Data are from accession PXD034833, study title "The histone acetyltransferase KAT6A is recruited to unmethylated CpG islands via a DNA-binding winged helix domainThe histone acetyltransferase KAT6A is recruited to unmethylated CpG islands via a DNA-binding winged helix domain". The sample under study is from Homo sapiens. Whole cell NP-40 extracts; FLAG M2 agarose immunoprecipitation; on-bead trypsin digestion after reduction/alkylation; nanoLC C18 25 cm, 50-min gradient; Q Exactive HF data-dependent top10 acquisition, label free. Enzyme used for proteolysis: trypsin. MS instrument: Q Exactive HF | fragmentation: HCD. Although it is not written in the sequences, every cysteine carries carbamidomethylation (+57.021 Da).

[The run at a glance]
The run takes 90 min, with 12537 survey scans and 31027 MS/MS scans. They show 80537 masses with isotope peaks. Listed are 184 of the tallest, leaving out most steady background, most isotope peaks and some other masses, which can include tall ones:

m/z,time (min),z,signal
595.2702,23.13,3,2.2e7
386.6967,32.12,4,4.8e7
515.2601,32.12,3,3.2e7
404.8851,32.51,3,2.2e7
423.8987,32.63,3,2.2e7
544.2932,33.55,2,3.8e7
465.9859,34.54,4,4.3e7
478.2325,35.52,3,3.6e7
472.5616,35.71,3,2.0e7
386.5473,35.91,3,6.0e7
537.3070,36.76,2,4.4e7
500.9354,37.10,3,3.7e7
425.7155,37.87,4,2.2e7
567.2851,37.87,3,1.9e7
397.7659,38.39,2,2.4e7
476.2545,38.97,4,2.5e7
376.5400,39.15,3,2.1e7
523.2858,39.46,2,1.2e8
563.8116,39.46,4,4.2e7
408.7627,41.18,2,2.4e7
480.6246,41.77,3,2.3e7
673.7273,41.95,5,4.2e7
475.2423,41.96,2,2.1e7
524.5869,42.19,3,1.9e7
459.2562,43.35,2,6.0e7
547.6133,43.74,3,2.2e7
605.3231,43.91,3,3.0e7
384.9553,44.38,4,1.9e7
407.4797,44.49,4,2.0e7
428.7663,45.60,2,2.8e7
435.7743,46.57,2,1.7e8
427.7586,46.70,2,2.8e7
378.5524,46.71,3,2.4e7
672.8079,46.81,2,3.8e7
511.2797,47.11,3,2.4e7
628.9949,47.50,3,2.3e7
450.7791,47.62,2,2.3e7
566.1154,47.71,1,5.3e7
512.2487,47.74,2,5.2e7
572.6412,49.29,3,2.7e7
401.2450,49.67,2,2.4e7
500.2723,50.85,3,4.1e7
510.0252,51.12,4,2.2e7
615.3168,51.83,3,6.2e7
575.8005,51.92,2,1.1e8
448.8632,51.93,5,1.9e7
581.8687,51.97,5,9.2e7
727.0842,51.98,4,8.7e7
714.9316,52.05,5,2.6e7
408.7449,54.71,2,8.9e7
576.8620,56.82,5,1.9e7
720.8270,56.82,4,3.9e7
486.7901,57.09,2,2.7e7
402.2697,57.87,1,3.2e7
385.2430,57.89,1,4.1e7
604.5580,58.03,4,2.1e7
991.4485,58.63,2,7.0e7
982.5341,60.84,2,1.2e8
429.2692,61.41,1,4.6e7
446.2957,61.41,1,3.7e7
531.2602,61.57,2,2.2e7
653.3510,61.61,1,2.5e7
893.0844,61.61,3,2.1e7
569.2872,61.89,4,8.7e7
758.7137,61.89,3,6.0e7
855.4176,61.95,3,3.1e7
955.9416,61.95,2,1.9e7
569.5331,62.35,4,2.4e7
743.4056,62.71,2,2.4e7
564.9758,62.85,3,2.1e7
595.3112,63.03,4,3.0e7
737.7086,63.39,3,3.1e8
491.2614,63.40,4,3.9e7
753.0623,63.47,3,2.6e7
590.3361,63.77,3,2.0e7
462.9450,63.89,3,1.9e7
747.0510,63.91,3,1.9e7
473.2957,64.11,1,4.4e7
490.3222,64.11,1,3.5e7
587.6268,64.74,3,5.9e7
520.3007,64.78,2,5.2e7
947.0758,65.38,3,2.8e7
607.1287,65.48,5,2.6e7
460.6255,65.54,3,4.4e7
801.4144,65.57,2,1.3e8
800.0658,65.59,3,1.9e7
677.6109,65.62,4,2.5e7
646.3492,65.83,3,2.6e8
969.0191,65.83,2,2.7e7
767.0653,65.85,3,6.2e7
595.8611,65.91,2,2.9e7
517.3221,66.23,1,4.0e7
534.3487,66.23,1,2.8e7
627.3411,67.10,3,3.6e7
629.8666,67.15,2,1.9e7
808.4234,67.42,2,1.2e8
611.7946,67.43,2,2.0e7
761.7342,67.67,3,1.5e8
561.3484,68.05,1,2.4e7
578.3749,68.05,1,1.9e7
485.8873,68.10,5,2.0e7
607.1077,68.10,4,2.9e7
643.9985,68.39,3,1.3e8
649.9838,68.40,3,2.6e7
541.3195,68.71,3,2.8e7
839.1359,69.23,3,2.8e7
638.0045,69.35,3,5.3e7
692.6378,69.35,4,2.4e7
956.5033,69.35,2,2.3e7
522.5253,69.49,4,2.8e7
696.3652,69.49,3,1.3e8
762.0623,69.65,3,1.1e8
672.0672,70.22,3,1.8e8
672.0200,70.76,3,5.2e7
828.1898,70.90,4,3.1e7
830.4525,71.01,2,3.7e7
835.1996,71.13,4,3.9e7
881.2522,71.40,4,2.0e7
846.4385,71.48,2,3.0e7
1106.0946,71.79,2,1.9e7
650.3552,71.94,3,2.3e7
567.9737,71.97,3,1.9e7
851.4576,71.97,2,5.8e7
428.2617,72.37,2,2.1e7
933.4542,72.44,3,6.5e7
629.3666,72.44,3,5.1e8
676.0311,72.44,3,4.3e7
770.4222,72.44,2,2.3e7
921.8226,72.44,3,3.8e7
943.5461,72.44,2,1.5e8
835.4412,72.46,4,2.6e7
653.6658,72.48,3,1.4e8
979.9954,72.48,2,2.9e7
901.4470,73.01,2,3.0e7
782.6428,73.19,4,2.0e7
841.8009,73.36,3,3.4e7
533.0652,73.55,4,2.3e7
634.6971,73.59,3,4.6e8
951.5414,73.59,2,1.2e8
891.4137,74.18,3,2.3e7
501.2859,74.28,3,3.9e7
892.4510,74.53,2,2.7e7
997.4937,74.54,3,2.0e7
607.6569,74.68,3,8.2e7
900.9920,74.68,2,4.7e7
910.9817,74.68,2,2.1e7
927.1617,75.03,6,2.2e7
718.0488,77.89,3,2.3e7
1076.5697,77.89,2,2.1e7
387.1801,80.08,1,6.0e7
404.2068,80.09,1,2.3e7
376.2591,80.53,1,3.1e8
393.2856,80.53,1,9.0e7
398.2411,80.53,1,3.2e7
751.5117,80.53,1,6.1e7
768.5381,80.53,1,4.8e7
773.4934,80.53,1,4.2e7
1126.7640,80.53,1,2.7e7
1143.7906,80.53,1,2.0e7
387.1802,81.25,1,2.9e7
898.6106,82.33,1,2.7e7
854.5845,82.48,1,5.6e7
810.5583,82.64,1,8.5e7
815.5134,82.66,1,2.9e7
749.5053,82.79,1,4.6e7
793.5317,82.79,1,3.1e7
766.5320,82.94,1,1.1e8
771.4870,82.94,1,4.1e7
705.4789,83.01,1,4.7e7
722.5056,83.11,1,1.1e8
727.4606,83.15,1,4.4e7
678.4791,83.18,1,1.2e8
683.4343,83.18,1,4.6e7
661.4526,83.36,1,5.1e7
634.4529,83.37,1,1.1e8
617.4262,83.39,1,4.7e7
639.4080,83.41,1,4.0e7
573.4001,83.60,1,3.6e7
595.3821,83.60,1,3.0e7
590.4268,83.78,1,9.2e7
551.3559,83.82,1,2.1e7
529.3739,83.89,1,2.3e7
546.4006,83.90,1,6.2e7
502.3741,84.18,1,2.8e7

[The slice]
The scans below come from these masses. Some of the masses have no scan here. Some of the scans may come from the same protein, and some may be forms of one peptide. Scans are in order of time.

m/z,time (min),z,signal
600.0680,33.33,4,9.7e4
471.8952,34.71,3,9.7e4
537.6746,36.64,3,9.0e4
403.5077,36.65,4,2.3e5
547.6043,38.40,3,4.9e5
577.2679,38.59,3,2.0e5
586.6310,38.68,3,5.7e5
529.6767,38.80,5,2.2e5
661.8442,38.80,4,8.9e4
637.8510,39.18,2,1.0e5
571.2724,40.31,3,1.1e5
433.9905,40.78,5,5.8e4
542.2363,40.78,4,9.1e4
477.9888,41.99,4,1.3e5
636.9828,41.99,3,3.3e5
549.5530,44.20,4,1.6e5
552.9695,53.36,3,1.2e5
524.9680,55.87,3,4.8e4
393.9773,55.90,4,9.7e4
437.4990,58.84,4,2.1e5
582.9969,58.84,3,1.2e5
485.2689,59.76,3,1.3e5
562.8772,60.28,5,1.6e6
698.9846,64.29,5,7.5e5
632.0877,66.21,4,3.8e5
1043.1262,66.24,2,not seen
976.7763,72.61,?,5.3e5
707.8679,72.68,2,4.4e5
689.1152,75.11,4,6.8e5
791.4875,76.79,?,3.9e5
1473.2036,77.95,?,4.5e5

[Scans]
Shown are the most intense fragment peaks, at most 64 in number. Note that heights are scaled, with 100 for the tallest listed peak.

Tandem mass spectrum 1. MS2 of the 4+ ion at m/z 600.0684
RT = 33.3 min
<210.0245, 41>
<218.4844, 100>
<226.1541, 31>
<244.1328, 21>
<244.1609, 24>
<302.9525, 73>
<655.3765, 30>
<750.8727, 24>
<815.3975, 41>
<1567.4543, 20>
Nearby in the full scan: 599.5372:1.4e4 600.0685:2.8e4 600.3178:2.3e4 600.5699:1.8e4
Putative peptide: TKKVTKNEEPSEEEIDAPKPK [about even]
Annotated peaks:
226.15	y2-H2O
244.16	y2
655.38	y6
750.87	b13 2+
815.40	b14 2+

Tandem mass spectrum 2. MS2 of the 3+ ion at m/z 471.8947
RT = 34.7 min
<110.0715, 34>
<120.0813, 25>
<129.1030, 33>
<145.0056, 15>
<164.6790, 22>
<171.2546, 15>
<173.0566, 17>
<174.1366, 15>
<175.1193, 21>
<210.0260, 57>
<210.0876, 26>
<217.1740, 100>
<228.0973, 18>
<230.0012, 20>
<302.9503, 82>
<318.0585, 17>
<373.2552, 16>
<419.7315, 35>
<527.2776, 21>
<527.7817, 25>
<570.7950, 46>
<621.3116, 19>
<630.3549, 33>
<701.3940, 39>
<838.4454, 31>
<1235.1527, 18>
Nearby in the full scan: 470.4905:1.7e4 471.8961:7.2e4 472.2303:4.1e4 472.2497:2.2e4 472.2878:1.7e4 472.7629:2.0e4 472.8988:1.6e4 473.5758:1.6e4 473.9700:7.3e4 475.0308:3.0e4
Putative peptide: DGTSSQHAENLVR [almost certain]
Annotated peaks:
110.07	Imm-H
173.06	b2
175.12	y1
419.73	y7 2+
527.28	y9 2+
527.78	y9 2+ iso1
570.80	y10 2+
621.31	y11 2+
630.35	y5
701.39	y6
838.45	y7

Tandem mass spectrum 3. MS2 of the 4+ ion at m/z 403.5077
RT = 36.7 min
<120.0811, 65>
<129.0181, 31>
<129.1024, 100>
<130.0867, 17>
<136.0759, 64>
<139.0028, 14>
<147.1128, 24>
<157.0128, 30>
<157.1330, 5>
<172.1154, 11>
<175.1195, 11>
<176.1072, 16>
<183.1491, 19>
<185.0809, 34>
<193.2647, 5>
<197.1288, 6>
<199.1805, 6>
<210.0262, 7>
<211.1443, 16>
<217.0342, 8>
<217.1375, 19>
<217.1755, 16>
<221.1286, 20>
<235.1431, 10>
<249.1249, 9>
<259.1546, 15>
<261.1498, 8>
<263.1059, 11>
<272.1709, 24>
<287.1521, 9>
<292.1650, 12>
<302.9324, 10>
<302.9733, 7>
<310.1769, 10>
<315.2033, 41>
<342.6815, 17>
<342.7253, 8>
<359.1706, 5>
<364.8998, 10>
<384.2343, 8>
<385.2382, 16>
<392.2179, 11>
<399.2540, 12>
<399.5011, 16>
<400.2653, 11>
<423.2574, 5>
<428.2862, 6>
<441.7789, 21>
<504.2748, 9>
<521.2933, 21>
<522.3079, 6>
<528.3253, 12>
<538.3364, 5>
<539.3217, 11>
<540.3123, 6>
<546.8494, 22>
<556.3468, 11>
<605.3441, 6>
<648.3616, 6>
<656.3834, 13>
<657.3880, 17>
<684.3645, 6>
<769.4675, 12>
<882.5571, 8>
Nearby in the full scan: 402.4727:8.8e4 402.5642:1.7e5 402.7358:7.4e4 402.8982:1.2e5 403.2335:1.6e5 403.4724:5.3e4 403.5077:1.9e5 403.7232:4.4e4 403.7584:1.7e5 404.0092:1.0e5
Putative peptide: KVYKPIILQQKPR [almost certain]
Annotated peaks:
136.08	Imm-Y
175.12	y1
211.14	b2-NH3
272.17	y2
364.90	y9 3+
385.24	y6 2+
399.25	p-NH3 4+
399.50	p-NH3 4+ iso1
400.27	y3
441.78	y7 2+
528.33	y4
538.34	y9-NH3 2+
546.85	y9 2+
656.38	y5
769.47	y6
882.56	y7

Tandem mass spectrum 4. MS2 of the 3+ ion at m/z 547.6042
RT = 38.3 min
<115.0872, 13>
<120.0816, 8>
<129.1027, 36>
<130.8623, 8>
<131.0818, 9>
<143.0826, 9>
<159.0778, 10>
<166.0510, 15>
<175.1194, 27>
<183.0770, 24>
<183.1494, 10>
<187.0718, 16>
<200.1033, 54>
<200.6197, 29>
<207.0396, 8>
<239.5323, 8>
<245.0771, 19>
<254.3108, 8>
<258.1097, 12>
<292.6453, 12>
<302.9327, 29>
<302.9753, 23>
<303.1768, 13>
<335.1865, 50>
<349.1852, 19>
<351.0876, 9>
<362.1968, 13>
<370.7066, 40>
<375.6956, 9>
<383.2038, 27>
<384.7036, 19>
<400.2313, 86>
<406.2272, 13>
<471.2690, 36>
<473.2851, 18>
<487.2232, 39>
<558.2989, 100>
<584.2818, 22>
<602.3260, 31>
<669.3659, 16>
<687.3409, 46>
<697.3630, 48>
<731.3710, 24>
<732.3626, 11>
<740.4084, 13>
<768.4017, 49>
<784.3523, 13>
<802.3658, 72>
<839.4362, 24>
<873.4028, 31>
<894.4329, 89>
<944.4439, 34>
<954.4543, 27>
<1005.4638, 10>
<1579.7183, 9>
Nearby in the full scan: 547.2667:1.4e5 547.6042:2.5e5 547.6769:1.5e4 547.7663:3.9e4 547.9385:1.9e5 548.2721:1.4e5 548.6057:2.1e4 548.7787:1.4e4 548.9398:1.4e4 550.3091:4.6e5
Putative peptide: SQRDPLAADESAPQR [almost certain]
Annotated peaks:
115.09	internal AA-CO
131.08	internal SA-CO
143.08	internal AA
159.08	internal SA
175.12	y1
187.07	internal AD
200.62	y3 2+
245.08	internal DE
258.11	internal AAD
292.65	b5 2+
303.18	y2
349.19	b6 2+
375.70	b7-H2O 2+
383.20	y3-NH3
384.70	b7 2+
400.23	y3
471.27	y4
487.22	b4
558.30	y5
584.28	b5
669.37	a6
687.34	y6
697.36	b6
740.41	a7
768.40	b7
784.35	y7-H2O
802.37	y7
839.44	b8
873.40	y8
944.44	y9
954.45	b9

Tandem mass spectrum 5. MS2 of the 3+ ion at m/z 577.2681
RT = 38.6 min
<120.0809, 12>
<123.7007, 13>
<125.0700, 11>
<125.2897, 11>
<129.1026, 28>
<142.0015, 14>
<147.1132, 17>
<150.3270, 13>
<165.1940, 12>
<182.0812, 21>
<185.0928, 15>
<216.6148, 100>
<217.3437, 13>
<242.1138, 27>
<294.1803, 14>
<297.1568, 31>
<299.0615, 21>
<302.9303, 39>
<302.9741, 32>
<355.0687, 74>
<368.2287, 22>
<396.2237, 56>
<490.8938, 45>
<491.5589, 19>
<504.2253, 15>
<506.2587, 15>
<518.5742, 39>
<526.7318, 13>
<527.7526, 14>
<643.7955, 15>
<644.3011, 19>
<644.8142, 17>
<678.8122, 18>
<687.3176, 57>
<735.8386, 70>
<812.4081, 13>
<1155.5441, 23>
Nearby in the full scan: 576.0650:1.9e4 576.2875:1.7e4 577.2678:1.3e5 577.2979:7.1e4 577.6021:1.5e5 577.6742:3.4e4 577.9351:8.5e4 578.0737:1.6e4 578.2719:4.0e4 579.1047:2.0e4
Putative peptide: ASTPSMTNQCKETFK [almost certain]
Annotated peaks:
120.08	Imm-F
129.10	y1-H2O
147.11	y1
242.11	b3-H2O
294.18	y2
490.89	y12 3+
506.26	y4-H2O
527.75	y8 2+
643.80	y10 2+
644.30	y10 2+ iso1
687.32	y11 2+
735.84	y12 2+
1155.54	y9

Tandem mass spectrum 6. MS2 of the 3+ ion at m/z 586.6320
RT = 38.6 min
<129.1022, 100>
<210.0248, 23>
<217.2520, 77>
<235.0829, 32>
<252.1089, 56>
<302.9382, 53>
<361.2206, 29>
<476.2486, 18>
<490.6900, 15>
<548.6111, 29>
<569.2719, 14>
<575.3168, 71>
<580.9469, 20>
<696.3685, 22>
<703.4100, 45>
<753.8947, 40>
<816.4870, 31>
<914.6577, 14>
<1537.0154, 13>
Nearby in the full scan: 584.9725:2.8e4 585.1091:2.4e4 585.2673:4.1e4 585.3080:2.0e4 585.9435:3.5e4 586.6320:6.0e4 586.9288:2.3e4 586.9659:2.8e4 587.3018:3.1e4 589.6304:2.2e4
Putative peptide: NHDSQSSSVLKVDSVR [highly likely]
Annotated peaks:
235.08	b2-NH3
252.11	b2
361.22	y3
476.25	y4
575.32	y5
580.95	p-NH3 3+
696.37	y13 2+
703.41	y6
753.89	y14 2+
816.49	y7

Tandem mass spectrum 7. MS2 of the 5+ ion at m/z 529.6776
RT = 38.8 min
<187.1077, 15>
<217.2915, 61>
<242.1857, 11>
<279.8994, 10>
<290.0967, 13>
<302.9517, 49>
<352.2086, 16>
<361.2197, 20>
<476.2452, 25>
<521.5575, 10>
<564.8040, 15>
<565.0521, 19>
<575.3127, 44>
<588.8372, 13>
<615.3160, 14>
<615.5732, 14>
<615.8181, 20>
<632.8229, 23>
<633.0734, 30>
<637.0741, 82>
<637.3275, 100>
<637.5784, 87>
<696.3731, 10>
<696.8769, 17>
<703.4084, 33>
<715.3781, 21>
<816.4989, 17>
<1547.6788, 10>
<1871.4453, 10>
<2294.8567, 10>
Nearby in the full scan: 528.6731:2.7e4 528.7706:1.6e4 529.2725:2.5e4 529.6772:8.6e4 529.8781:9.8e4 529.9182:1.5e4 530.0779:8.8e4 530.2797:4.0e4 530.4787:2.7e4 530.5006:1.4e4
Against scan 6, this peptide measures about 886.48 Da heavier. Recurring here: that scan's y3, y4, y5, y6, y7 and y13 2+.
Putative peptide: VSSDLKEKNHDSQSSSVLKVDSVR [highly likely]
Annotated peaks:
187.11	b2
290.10	internal SSD
352.21	y6 2+
361.22	y3
476.25	y4
575.31	y5
588.84	y11 2+
696.37	y13 2+
696.88	y13 2+ iso1
703.41	y6
816.50	y7

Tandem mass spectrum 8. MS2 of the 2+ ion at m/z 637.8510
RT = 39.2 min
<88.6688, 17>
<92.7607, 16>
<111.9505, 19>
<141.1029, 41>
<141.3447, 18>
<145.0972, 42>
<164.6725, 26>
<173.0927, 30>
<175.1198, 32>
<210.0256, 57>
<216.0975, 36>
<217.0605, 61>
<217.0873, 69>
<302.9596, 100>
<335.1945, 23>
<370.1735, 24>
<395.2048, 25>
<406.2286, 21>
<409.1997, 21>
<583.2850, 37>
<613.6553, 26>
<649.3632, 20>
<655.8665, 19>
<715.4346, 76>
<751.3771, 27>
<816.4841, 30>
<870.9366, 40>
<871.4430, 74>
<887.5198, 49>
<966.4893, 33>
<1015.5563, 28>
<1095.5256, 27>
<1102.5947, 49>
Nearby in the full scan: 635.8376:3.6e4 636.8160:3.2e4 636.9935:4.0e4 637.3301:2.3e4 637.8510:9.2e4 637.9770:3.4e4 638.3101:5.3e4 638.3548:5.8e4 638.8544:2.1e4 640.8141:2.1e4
Putative peptide: ATSGAATPVIASTK [highly likely]
Annotated peaks:
145.10	a2
173.09	b2
216.10	internal SGA
335.19	y3
370.17	b5-H2O
406.23	y4
715.43	y7
816.48	y8
887.52	y9
1102.59	y12

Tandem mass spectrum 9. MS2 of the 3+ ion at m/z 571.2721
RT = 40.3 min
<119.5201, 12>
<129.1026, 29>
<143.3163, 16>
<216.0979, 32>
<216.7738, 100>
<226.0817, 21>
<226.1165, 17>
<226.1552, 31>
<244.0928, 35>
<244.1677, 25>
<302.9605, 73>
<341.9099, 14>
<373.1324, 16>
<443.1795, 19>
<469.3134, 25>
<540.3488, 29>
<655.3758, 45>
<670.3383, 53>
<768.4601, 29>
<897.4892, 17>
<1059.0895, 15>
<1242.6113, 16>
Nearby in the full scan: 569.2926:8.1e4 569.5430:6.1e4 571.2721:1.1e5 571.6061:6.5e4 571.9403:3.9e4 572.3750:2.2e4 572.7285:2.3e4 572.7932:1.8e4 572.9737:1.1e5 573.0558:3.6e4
Putative peptide: NEEPSEEEIDAPKPK [almost certain]
Annotated peaks:
129.10	y1-H2O
216.10	a2
226.08	b2-H2O
226.16	y2-H2O
244.09	b2
244.17	y2
373.13	b3
443.18	internal EEPS
469.31	y4
540.35	y5
655.38	y6
670.34	y12 2+
768.46	y7
897.49	y8
1242.61	y11

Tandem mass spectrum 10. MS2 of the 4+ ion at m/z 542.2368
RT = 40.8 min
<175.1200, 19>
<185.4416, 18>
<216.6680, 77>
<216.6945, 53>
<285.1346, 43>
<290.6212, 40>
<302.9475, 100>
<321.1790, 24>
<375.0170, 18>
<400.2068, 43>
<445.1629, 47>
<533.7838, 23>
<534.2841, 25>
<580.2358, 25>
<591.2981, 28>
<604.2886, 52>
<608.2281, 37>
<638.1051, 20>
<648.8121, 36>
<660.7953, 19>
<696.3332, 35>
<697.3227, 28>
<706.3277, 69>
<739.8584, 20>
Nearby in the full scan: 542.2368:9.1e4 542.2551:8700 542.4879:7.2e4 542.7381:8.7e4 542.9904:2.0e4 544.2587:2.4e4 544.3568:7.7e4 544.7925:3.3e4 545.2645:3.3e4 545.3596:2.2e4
Putative peptide: FHCYFDDDCETKKVSSK [almost certain]
Annotated peaks:
285.13	b2
321.18	y3
445.16	b3
533.78	y9 2+
534.28	y9 2+ iso1
580.24	a4
591.30	y10 2+
608.23	b4
648.81	y11 2+
697.32	y12-H2O 2+
706.33	y12 2+

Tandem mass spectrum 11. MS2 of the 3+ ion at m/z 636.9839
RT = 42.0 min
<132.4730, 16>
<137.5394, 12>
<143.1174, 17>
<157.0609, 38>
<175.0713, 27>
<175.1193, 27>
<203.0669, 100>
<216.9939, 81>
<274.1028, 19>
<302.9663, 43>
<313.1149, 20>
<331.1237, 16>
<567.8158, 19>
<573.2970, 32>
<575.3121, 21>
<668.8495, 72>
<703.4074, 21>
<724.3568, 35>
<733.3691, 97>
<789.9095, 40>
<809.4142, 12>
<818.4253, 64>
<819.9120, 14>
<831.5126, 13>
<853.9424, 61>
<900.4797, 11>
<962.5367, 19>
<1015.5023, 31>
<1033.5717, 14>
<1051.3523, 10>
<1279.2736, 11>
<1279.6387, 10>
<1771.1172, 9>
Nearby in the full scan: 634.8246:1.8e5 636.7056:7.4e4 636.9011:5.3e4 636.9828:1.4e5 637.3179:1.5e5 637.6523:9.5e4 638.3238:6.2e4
Putative peptide: SDAGLESDTAMKKGETLR [almost certain]
Annotated peaks:
175.07	a2
175.12	y1
203.07	b2
274.10	b3
313.11	b4-H2O
331.12	b4
567.82	y10 2+
575.31	y5
668.85	y12 2+
703.41	y6
724.36	y13-H2O 2+
733.37	y13 2+
789.91	y14 2+
809.41	y15-H2O 2+
818.43	y15 2+
831.51	y7
853.94	y16 2+
962.54	y8
1033.57	y9

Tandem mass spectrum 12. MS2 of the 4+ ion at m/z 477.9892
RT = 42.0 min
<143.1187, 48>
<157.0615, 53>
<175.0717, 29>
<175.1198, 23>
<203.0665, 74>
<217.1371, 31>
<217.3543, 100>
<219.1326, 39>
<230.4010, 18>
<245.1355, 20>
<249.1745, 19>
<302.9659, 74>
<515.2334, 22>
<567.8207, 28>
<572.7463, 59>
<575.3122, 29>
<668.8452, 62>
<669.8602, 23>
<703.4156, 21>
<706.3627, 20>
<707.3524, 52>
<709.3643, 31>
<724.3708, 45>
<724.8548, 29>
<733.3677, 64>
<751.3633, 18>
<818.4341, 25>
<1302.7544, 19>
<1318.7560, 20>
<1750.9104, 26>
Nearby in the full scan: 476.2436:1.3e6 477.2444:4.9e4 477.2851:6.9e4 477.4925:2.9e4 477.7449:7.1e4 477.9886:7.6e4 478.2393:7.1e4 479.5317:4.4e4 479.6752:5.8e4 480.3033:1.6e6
The same neutral mass as scan 11, at another charge and at about the same time. Shared peaks include that scan's b2, y1, y5, y6, y10 2+, y12 2+, y13 2+ and y15 2+.
Putative peptide: SDAGLESDTAMKKGETLR [highly likely]
Annotated peaks:
175.07	a2
175.12	y1
203.07	b2
567.82	y10 2+
575.31	y5
668.85	y12 2+
703.42	y6
724.37	y13-H2O 2+
724.85	y13-NH3 2+
733.37	y13 2+
818.43	y15 2+

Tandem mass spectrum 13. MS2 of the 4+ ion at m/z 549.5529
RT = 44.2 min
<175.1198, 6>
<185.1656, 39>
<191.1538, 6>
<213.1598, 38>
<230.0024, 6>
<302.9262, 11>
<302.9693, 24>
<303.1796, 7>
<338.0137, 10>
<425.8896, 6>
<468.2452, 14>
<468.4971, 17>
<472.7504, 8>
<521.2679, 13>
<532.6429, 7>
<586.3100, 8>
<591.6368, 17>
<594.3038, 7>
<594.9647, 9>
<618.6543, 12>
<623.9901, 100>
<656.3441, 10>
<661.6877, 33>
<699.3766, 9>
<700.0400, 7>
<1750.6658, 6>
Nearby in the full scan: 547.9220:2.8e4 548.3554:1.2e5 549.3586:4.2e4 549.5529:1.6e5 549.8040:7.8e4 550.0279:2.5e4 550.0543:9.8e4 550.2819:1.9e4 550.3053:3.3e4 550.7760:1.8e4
Putative peptide: VLLPTQKIDNEERRAEQR [highly likely]
Annotated peaks:
175.12	y1
185.17	a2
213.16	b2
303.18	y2
468.25	y15 4+
468.50	y15 4+ iso1
472.75	y7 2+
591.64	y14 3+
594.30	y9 2+
623.99	y15 3+
661.69	y16 3+
699.38	y17 3+

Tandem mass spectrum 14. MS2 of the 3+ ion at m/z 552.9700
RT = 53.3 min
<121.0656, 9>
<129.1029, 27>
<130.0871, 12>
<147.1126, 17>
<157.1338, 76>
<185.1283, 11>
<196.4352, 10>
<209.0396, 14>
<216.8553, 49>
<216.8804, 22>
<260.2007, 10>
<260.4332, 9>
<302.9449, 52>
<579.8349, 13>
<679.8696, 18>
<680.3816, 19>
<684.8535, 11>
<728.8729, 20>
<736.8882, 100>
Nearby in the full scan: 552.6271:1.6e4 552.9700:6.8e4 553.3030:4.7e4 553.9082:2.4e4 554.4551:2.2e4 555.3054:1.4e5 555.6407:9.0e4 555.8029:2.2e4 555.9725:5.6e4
Putative peptide: AINAENERIGELSLK [highly likely]
Annotated peaks:
129.10	y1-H2O
130.09	y1-NH3
147.11	y1
157.13	a2
185.13	b2
260.20	y2
579.83	y10 2+
679.87	y12 2+
736.89	y13 2+

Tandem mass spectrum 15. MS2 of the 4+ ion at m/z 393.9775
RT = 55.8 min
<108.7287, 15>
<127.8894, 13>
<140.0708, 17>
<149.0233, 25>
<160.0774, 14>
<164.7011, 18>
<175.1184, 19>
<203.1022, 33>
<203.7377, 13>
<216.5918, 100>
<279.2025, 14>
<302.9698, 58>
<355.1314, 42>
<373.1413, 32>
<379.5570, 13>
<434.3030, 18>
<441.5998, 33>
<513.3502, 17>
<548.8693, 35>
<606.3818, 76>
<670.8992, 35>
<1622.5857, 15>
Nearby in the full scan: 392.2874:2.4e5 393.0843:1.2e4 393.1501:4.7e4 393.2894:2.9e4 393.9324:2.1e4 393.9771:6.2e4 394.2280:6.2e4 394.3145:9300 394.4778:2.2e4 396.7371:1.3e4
Putative peptide: MTEDALRLNLLKR [highly likely]
Annotated peaks:
175.12	y1
513.35	y8 2+
548.87	y9 2+
606.38	y10 2+
670.90	y11 2+

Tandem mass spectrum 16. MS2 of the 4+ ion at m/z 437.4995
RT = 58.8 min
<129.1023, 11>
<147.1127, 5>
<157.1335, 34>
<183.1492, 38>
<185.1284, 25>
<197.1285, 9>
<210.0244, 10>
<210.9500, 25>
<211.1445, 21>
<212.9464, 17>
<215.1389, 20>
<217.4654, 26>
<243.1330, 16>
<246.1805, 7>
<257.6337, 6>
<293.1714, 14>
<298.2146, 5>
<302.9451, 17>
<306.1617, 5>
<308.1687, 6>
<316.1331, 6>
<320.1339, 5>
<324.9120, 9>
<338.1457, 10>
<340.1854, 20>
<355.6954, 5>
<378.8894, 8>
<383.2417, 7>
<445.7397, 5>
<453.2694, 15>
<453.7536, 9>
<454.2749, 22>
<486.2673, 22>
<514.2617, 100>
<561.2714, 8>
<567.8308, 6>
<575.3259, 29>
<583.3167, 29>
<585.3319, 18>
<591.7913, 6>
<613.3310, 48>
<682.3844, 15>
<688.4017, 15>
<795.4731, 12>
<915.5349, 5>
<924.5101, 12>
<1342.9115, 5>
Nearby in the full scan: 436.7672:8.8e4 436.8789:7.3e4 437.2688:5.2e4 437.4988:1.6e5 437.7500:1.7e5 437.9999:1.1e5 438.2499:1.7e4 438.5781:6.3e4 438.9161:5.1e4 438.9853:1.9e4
Putative peptide: VREEVPLELVEAHVK [almost certain]
Annotated peaks:
129.10	y1-H2O
147.11	y1
246.18	y2
257.63	b4 2+
308.17	internal AHV
320.13	internal EAH-H2O
338.15	internal EAH
340.19	internal PLE
355.70	b6 2+
378.89	y10 3+
383.24	y3
453.27	internal PLEL
453.75	y8-H2O 2+
454.27	y4
486.27	a4
514.26	b4
567.83	y10 2+
583.32	y5
585.33	a5
613.33	b5
682.38	y6
795.47	y7
924.51	y8

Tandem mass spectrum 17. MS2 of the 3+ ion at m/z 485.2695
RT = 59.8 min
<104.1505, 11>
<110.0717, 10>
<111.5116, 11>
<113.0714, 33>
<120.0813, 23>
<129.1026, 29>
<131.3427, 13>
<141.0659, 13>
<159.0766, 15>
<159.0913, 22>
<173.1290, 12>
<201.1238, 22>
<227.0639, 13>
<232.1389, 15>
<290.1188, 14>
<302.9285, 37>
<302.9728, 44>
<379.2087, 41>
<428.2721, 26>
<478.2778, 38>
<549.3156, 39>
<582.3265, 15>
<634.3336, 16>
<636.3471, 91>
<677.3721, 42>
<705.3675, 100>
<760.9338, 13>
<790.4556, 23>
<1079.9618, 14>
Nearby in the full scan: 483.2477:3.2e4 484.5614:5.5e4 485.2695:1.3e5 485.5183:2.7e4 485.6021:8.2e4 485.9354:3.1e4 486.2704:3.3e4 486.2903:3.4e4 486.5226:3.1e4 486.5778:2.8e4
Putative peptide: FRTATGAISAVFGR [almost certain]
Annotated peaks:
120.08	Imm-F
141.07	internal TG-H2O
159.08	internal TG
173.13	internal IS-CO
201.12	internal IS
232.14	y2
379.21	y3
478.28	y4
549.32	y5
634.33	b6
636.35	y6
677.37	a7
705.37	b7

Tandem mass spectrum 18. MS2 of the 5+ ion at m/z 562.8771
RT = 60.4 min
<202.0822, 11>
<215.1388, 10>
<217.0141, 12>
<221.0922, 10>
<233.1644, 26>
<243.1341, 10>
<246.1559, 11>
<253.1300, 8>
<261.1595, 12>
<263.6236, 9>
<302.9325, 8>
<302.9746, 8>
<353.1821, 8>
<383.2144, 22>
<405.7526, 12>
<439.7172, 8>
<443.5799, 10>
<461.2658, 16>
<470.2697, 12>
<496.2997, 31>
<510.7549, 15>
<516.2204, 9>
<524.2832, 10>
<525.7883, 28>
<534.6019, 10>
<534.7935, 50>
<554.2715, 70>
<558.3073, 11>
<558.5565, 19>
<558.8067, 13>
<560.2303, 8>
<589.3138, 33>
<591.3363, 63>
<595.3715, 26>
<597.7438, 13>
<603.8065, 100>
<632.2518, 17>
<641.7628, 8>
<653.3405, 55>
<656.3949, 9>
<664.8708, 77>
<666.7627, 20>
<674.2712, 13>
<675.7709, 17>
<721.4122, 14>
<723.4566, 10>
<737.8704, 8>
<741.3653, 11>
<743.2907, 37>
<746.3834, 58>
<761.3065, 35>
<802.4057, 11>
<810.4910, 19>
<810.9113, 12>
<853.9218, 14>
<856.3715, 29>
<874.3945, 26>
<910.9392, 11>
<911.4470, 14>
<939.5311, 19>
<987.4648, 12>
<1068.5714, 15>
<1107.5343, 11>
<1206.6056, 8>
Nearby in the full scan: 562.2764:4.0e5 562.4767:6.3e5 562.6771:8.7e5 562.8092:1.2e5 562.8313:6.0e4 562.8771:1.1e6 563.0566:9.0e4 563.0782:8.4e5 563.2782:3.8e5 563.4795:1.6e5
Putative peptide: YGFNSHQGTSDSSLFLEESKVLHAR picked at isotope +1 [almost certain]
Annotated peaks:
221.09	b2
246.16	y2
383.21	y3
405.75	y7 2+
443.58	y11 3+
461.27	y8-H2O 2+
470.27	y8 2+
496.30	y4
525.79	y9-H2O 2+
534.79	y9 2+
591.34	y10 2+
595.37	y5
597.74	b11 2+
632.25	b12-H2O 2+
664.87	y11 2+
675.77	b13-H2O 2+
721.41	y12 2+
723.46	y6
810.49	y7
939.53	y8
1068.57	y9

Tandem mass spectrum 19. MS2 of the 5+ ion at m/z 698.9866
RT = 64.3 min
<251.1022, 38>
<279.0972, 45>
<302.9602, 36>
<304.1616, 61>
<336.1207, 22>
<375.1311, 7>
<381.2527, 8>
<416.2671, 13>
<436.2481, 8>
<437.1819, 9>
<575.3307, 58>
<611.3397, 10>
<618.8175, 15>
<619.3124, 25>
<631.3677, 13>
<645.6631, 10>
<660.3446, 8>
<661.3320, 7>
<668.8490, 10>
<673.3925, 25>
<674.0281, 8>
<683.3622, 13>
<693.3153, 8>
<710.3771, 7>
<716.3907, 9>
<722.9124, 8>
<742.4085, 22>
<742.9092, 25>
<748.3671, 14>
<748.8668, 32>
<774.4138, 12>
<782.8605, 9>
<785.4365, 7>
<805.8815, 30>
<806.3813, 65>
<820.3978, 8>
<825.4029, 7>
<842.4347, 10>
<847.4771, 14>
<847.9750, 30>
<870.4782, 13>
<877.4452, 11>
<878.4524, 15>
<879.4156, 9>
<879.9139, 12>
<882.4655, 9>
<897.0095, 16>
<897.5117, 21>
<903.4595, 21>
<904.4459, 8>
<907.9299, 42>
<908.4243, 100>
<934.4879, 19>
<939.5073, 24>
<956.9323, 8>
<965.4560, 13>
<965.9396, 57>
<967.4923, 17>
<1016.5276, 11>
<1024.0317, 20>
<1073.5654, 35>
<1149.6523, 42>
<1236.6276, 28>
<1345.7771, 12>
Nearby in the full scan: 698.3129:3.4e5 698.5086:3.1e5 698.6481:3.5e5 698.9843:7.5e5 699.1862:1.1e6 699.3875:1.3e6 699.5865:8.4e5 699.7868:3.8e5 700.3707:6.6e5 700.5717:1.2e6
Putative peptide: GNIVKHPLTQELKECEGIVPVPLAEKLYSTK [about even]
Annotated peaks:
575.33	y10 2+
611.34	y5
631.37	b6-H2O
673.39	y12 2+
722.91	y13 2+
785.44	b14-H2O 2+
939.51	y8
967.49	b17 2+
1024.03	b18 2+
1073.57	b19 2+
1149.65	y10
1345.78	y12

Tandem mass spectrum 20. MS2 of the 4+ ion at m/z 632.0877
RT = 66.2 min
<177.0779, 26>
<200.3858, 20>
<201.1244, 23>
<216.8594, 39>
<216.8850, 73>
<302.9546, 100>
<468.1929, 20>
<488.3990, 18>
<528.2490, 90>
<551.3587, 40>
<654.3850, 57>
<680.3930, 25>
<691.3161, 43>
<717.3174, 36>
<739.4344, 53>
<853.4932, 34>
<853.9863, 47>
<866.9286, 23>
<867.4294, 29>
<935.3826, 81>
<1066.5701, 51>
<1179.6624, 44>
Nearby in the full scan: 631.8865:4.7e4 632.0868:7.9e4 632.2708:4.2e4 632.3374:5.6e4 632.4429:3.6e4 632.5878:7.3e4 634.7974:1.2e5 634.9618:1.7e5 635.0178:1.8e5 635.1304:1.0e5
Putative peptide: NRQEYEDIAVKLGTDLEYLKK [almost certain]
Annotated peaks:
468.19	b7 2+
528.25	b4
551.36	y4
654.39	y11 2+
680.39	y5
691.32	b5
739.43	y13 2+
853.49	y15 2+
866.93	b15 2+
867.43	b15 2+ iso1
935.38	b7
1066.57	y9
1179.66	y10

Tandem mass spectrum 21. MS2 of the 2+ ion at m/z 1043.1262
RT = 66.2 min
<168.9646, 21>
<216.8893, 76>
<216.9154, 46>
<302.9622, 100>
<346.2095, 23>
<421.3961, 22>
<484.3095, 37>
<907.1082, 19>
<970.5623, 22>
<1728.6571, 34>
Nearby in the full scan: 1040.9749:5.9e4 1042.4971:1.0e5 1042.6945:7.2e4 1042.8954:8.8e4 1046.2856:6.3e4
Putative peptide: LIKEIKNYIQGINLVQAK [about even]
Annotated peaks:
346.21	y3
484.31	b4
970.56	y9

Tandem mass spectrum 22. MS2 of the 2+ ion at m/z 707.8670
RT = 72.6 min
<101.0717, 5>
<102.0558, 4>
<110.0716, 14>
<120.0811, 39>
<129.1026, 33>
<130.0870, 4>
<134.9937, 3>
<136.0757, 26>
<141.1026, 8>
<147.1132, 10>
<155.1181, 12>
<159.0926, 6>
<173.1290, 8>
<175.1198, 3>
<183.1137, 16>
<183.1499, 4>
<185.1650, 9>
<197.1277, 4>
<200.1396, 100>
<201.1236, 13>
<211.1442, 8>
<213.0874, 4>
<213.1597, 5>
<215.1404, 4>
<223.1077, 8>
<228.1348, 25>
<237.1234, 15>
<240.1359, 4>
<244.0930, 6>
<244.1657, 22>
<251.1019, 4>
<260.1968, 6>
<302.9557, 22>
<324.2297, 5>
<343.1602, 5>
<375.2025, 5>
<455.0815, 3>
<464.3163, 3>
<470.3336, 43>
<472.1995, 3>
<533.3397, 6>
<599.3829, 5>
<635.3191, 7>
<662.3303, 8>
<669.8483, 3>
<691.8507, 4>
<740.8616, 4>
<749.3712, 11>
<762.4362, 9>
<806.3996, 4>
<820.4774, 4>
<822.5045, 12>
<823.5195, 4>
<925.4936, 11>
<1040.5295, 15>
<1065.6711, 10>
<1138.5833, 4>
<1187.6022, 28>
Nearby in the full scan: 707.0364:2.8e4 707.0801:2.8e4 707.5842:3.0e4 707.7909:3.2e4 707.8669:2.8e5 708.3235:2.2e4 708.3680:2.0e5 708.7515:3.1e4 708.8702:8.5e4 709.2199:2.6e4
Putative peptide: NIFDYYEPLIK [almost certain]
Annotated peaks:
102.06	Imm-E
120.08	Imm-F
129.10	y1-H2O
130.09	y1-NH3
136.08	Imm-Y
147.11	y1
183.15	internal PL-CO
200.14	a2
211.14	internal PL
228.13	b2
260.20	y2
324.23	internal PLI
375.20	b3
470.33	y4
599.38	y5
762.44	y6
925.49	y7
1040.53	y8
1187.60	y9

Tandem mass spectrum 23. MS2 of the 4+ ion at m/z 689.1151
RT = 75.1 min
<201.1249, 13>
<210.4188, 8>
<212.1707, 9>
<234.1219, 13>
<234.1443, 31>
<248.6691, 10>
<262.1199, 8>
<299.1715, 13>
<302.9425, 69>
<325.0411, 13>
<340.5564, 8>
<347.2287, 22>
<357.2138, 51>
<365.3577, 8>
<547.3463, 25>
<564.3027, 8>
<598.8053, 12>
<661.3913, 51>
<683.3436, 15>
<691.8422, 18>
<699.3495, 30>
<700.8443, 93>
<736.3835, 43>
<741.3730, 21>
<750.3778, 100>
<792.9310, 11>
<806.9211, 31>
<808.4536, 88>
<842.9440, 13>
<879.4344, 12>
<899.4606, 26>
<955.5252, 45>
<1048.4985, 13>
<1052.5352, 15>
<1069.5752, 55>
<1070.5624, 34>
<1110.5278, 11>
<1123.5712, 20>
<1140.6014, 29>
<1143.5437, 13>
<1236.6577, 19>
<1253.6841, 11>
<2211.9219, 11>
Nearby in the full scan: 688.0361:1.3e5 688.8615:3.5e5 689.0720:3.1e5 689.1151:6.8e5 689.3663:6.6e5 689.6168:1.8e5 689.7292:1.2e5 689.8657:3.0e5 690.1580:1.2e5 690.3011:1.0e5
Putative peptide: KIDPNMKAGATSEGVLANFFNSLLSK picked at isotope +1 [almost certain]
Annotated peaks:
201.12	internal SL
234.12	internal NF-CO
234.14	y2
262.12	internal NF
299.17	internal LAN
347.23	y3
357.21	b3
547.35	y5
564.30	b11 2+
598.81	b12-H2O 2+
661.39	y6
691.84	b14-H2O 2+
699.35	b6
700.84	b14 2+
741.37	b15-H2O 2+
750.38	b15 2+
806.92	b16 2+
808.45	y7
899.46	b18 2+
955.53	y8
1052.54	y9-NH3
1069.58	y9
1123.57	y10-NH3
1140.60	y10
1236.66	y11-NH3
1253.68	y11

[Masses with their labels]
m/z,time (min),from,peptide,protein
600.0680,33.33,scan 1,TKKVTKNEEPSEEEIDAPKPK (uncertain),"DDX21, if the peptide is right"
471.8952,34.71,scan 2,DGTSSQHAENLVR,DYNC2I1
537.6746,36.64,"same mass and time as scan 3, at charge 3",KVYKPIILQQKPR,ZDBF2
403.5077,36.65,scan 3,KVYKPIILQQKPR,ZDBF2
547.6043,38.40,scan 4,SQRDPLAADESAPQR,LTV1
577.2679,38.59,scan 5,ASTPSMTNQCKETFK,ZDBF2
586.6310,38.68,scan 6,NHDSQSSSVLKVDSVR,ZDBF2
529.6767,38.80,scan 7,VSSDLKEKNHDSQSSSVLKVDSVR,ZDBF2
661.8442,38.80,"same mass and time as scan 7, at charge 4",VSSDLKEKNHDSQSSSVLKVDSVR,ZDBF2
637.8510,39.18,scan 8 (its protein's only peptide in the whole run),ATSGAATPVIASTK,BNC2 (rests on one peptide)
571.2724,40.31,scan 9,NEEPSEEEIDAPKPK,DDX21
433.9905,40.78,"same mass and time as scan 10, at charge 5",FHCYFDDDCETKKVSSK,ZDBF2
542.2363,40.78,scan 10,FHCYFDDDCETKKVSSK,ZDBF2
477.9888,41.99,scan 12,SDAGLESDTAMKKGETLR,DDX21
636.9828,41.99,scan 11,SDAGLESDTAMKKGETLR,DDX21
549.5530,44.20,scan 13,VLLPTQKIDNEERRAEQR,LTV1
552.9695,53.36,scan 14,AINAENERIGELSLK,DYNC2I1
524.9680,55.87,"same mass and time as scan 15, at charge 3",MTEDALRLNLLKR,GATAD2B
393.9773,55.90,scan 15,MTEDALRLNLLKR,GATAD2B
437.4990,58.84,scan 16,VREEVPLELVEAHVK,SMARCC1
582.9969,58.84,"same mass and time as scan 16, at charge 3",VREEVPLELVEAHVK,SMARCC1
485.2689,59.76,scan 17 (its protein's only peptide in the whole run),FRTATGAISAVFGR,TRRAP (rests on one peptide)
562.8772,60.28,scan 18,YGFNSHQGTSDSSLFLEESKVLHAR picked at isotope +1,ZDBF2
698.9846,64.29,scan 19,GNIVKHPLTQELKECEGIVPVPLAEKLYSTK (uncertain),"MRPS6, if the peptide is right"
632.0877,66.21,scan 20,NRQEYEDIAVKLGTDLEYLKK,OGT
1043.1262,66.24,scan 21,LIKEIKNYIQGINLVQAK (uncertain),"MRPL12, if the peptide is right"
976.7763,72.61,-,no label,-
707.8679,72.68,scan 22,NIFDYYEPLIK,ZDBF2
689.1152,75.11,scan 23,KIDPNMKAGATSEGVLANFFNSLLSK picked at isotope +1,DYNC1LI1
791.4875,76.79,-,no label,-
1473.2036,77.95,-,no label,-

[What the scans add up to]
- Scans 2 and 14: 2 peptides of Cytoplasmic dynein 2 intermediate chain 1 (DYNC2I1, Q8WVS4). These scans cover residues 307-319 and 422-436 of its 1066 residues.
- Scans 3, 5, 6, 7, 10, 18 and 22: 7 peptides of DBF4-type zinc finger-containing protein 2 (ZDBF2, Q9HCK1). These scans cover residues 1588-1602, 1776-1799, 1855-1871, 2048-2058, 2114-2138 and 2193-2205 of its 2354 residues.
- Scans 4 and 13: 2 peptides of Protein LTV1 homolog (LTV1, Q96GA3). These scans cover residues 24-56 of its 475 residues.
- Scans 9, 11 and 12: 2 peptides of Nucleolar RNA helicase 2 (DDX21, Q9NR30). These scans cover residues 7-24 and 117-131 of its 783 residues. Scan 1 may belong here too.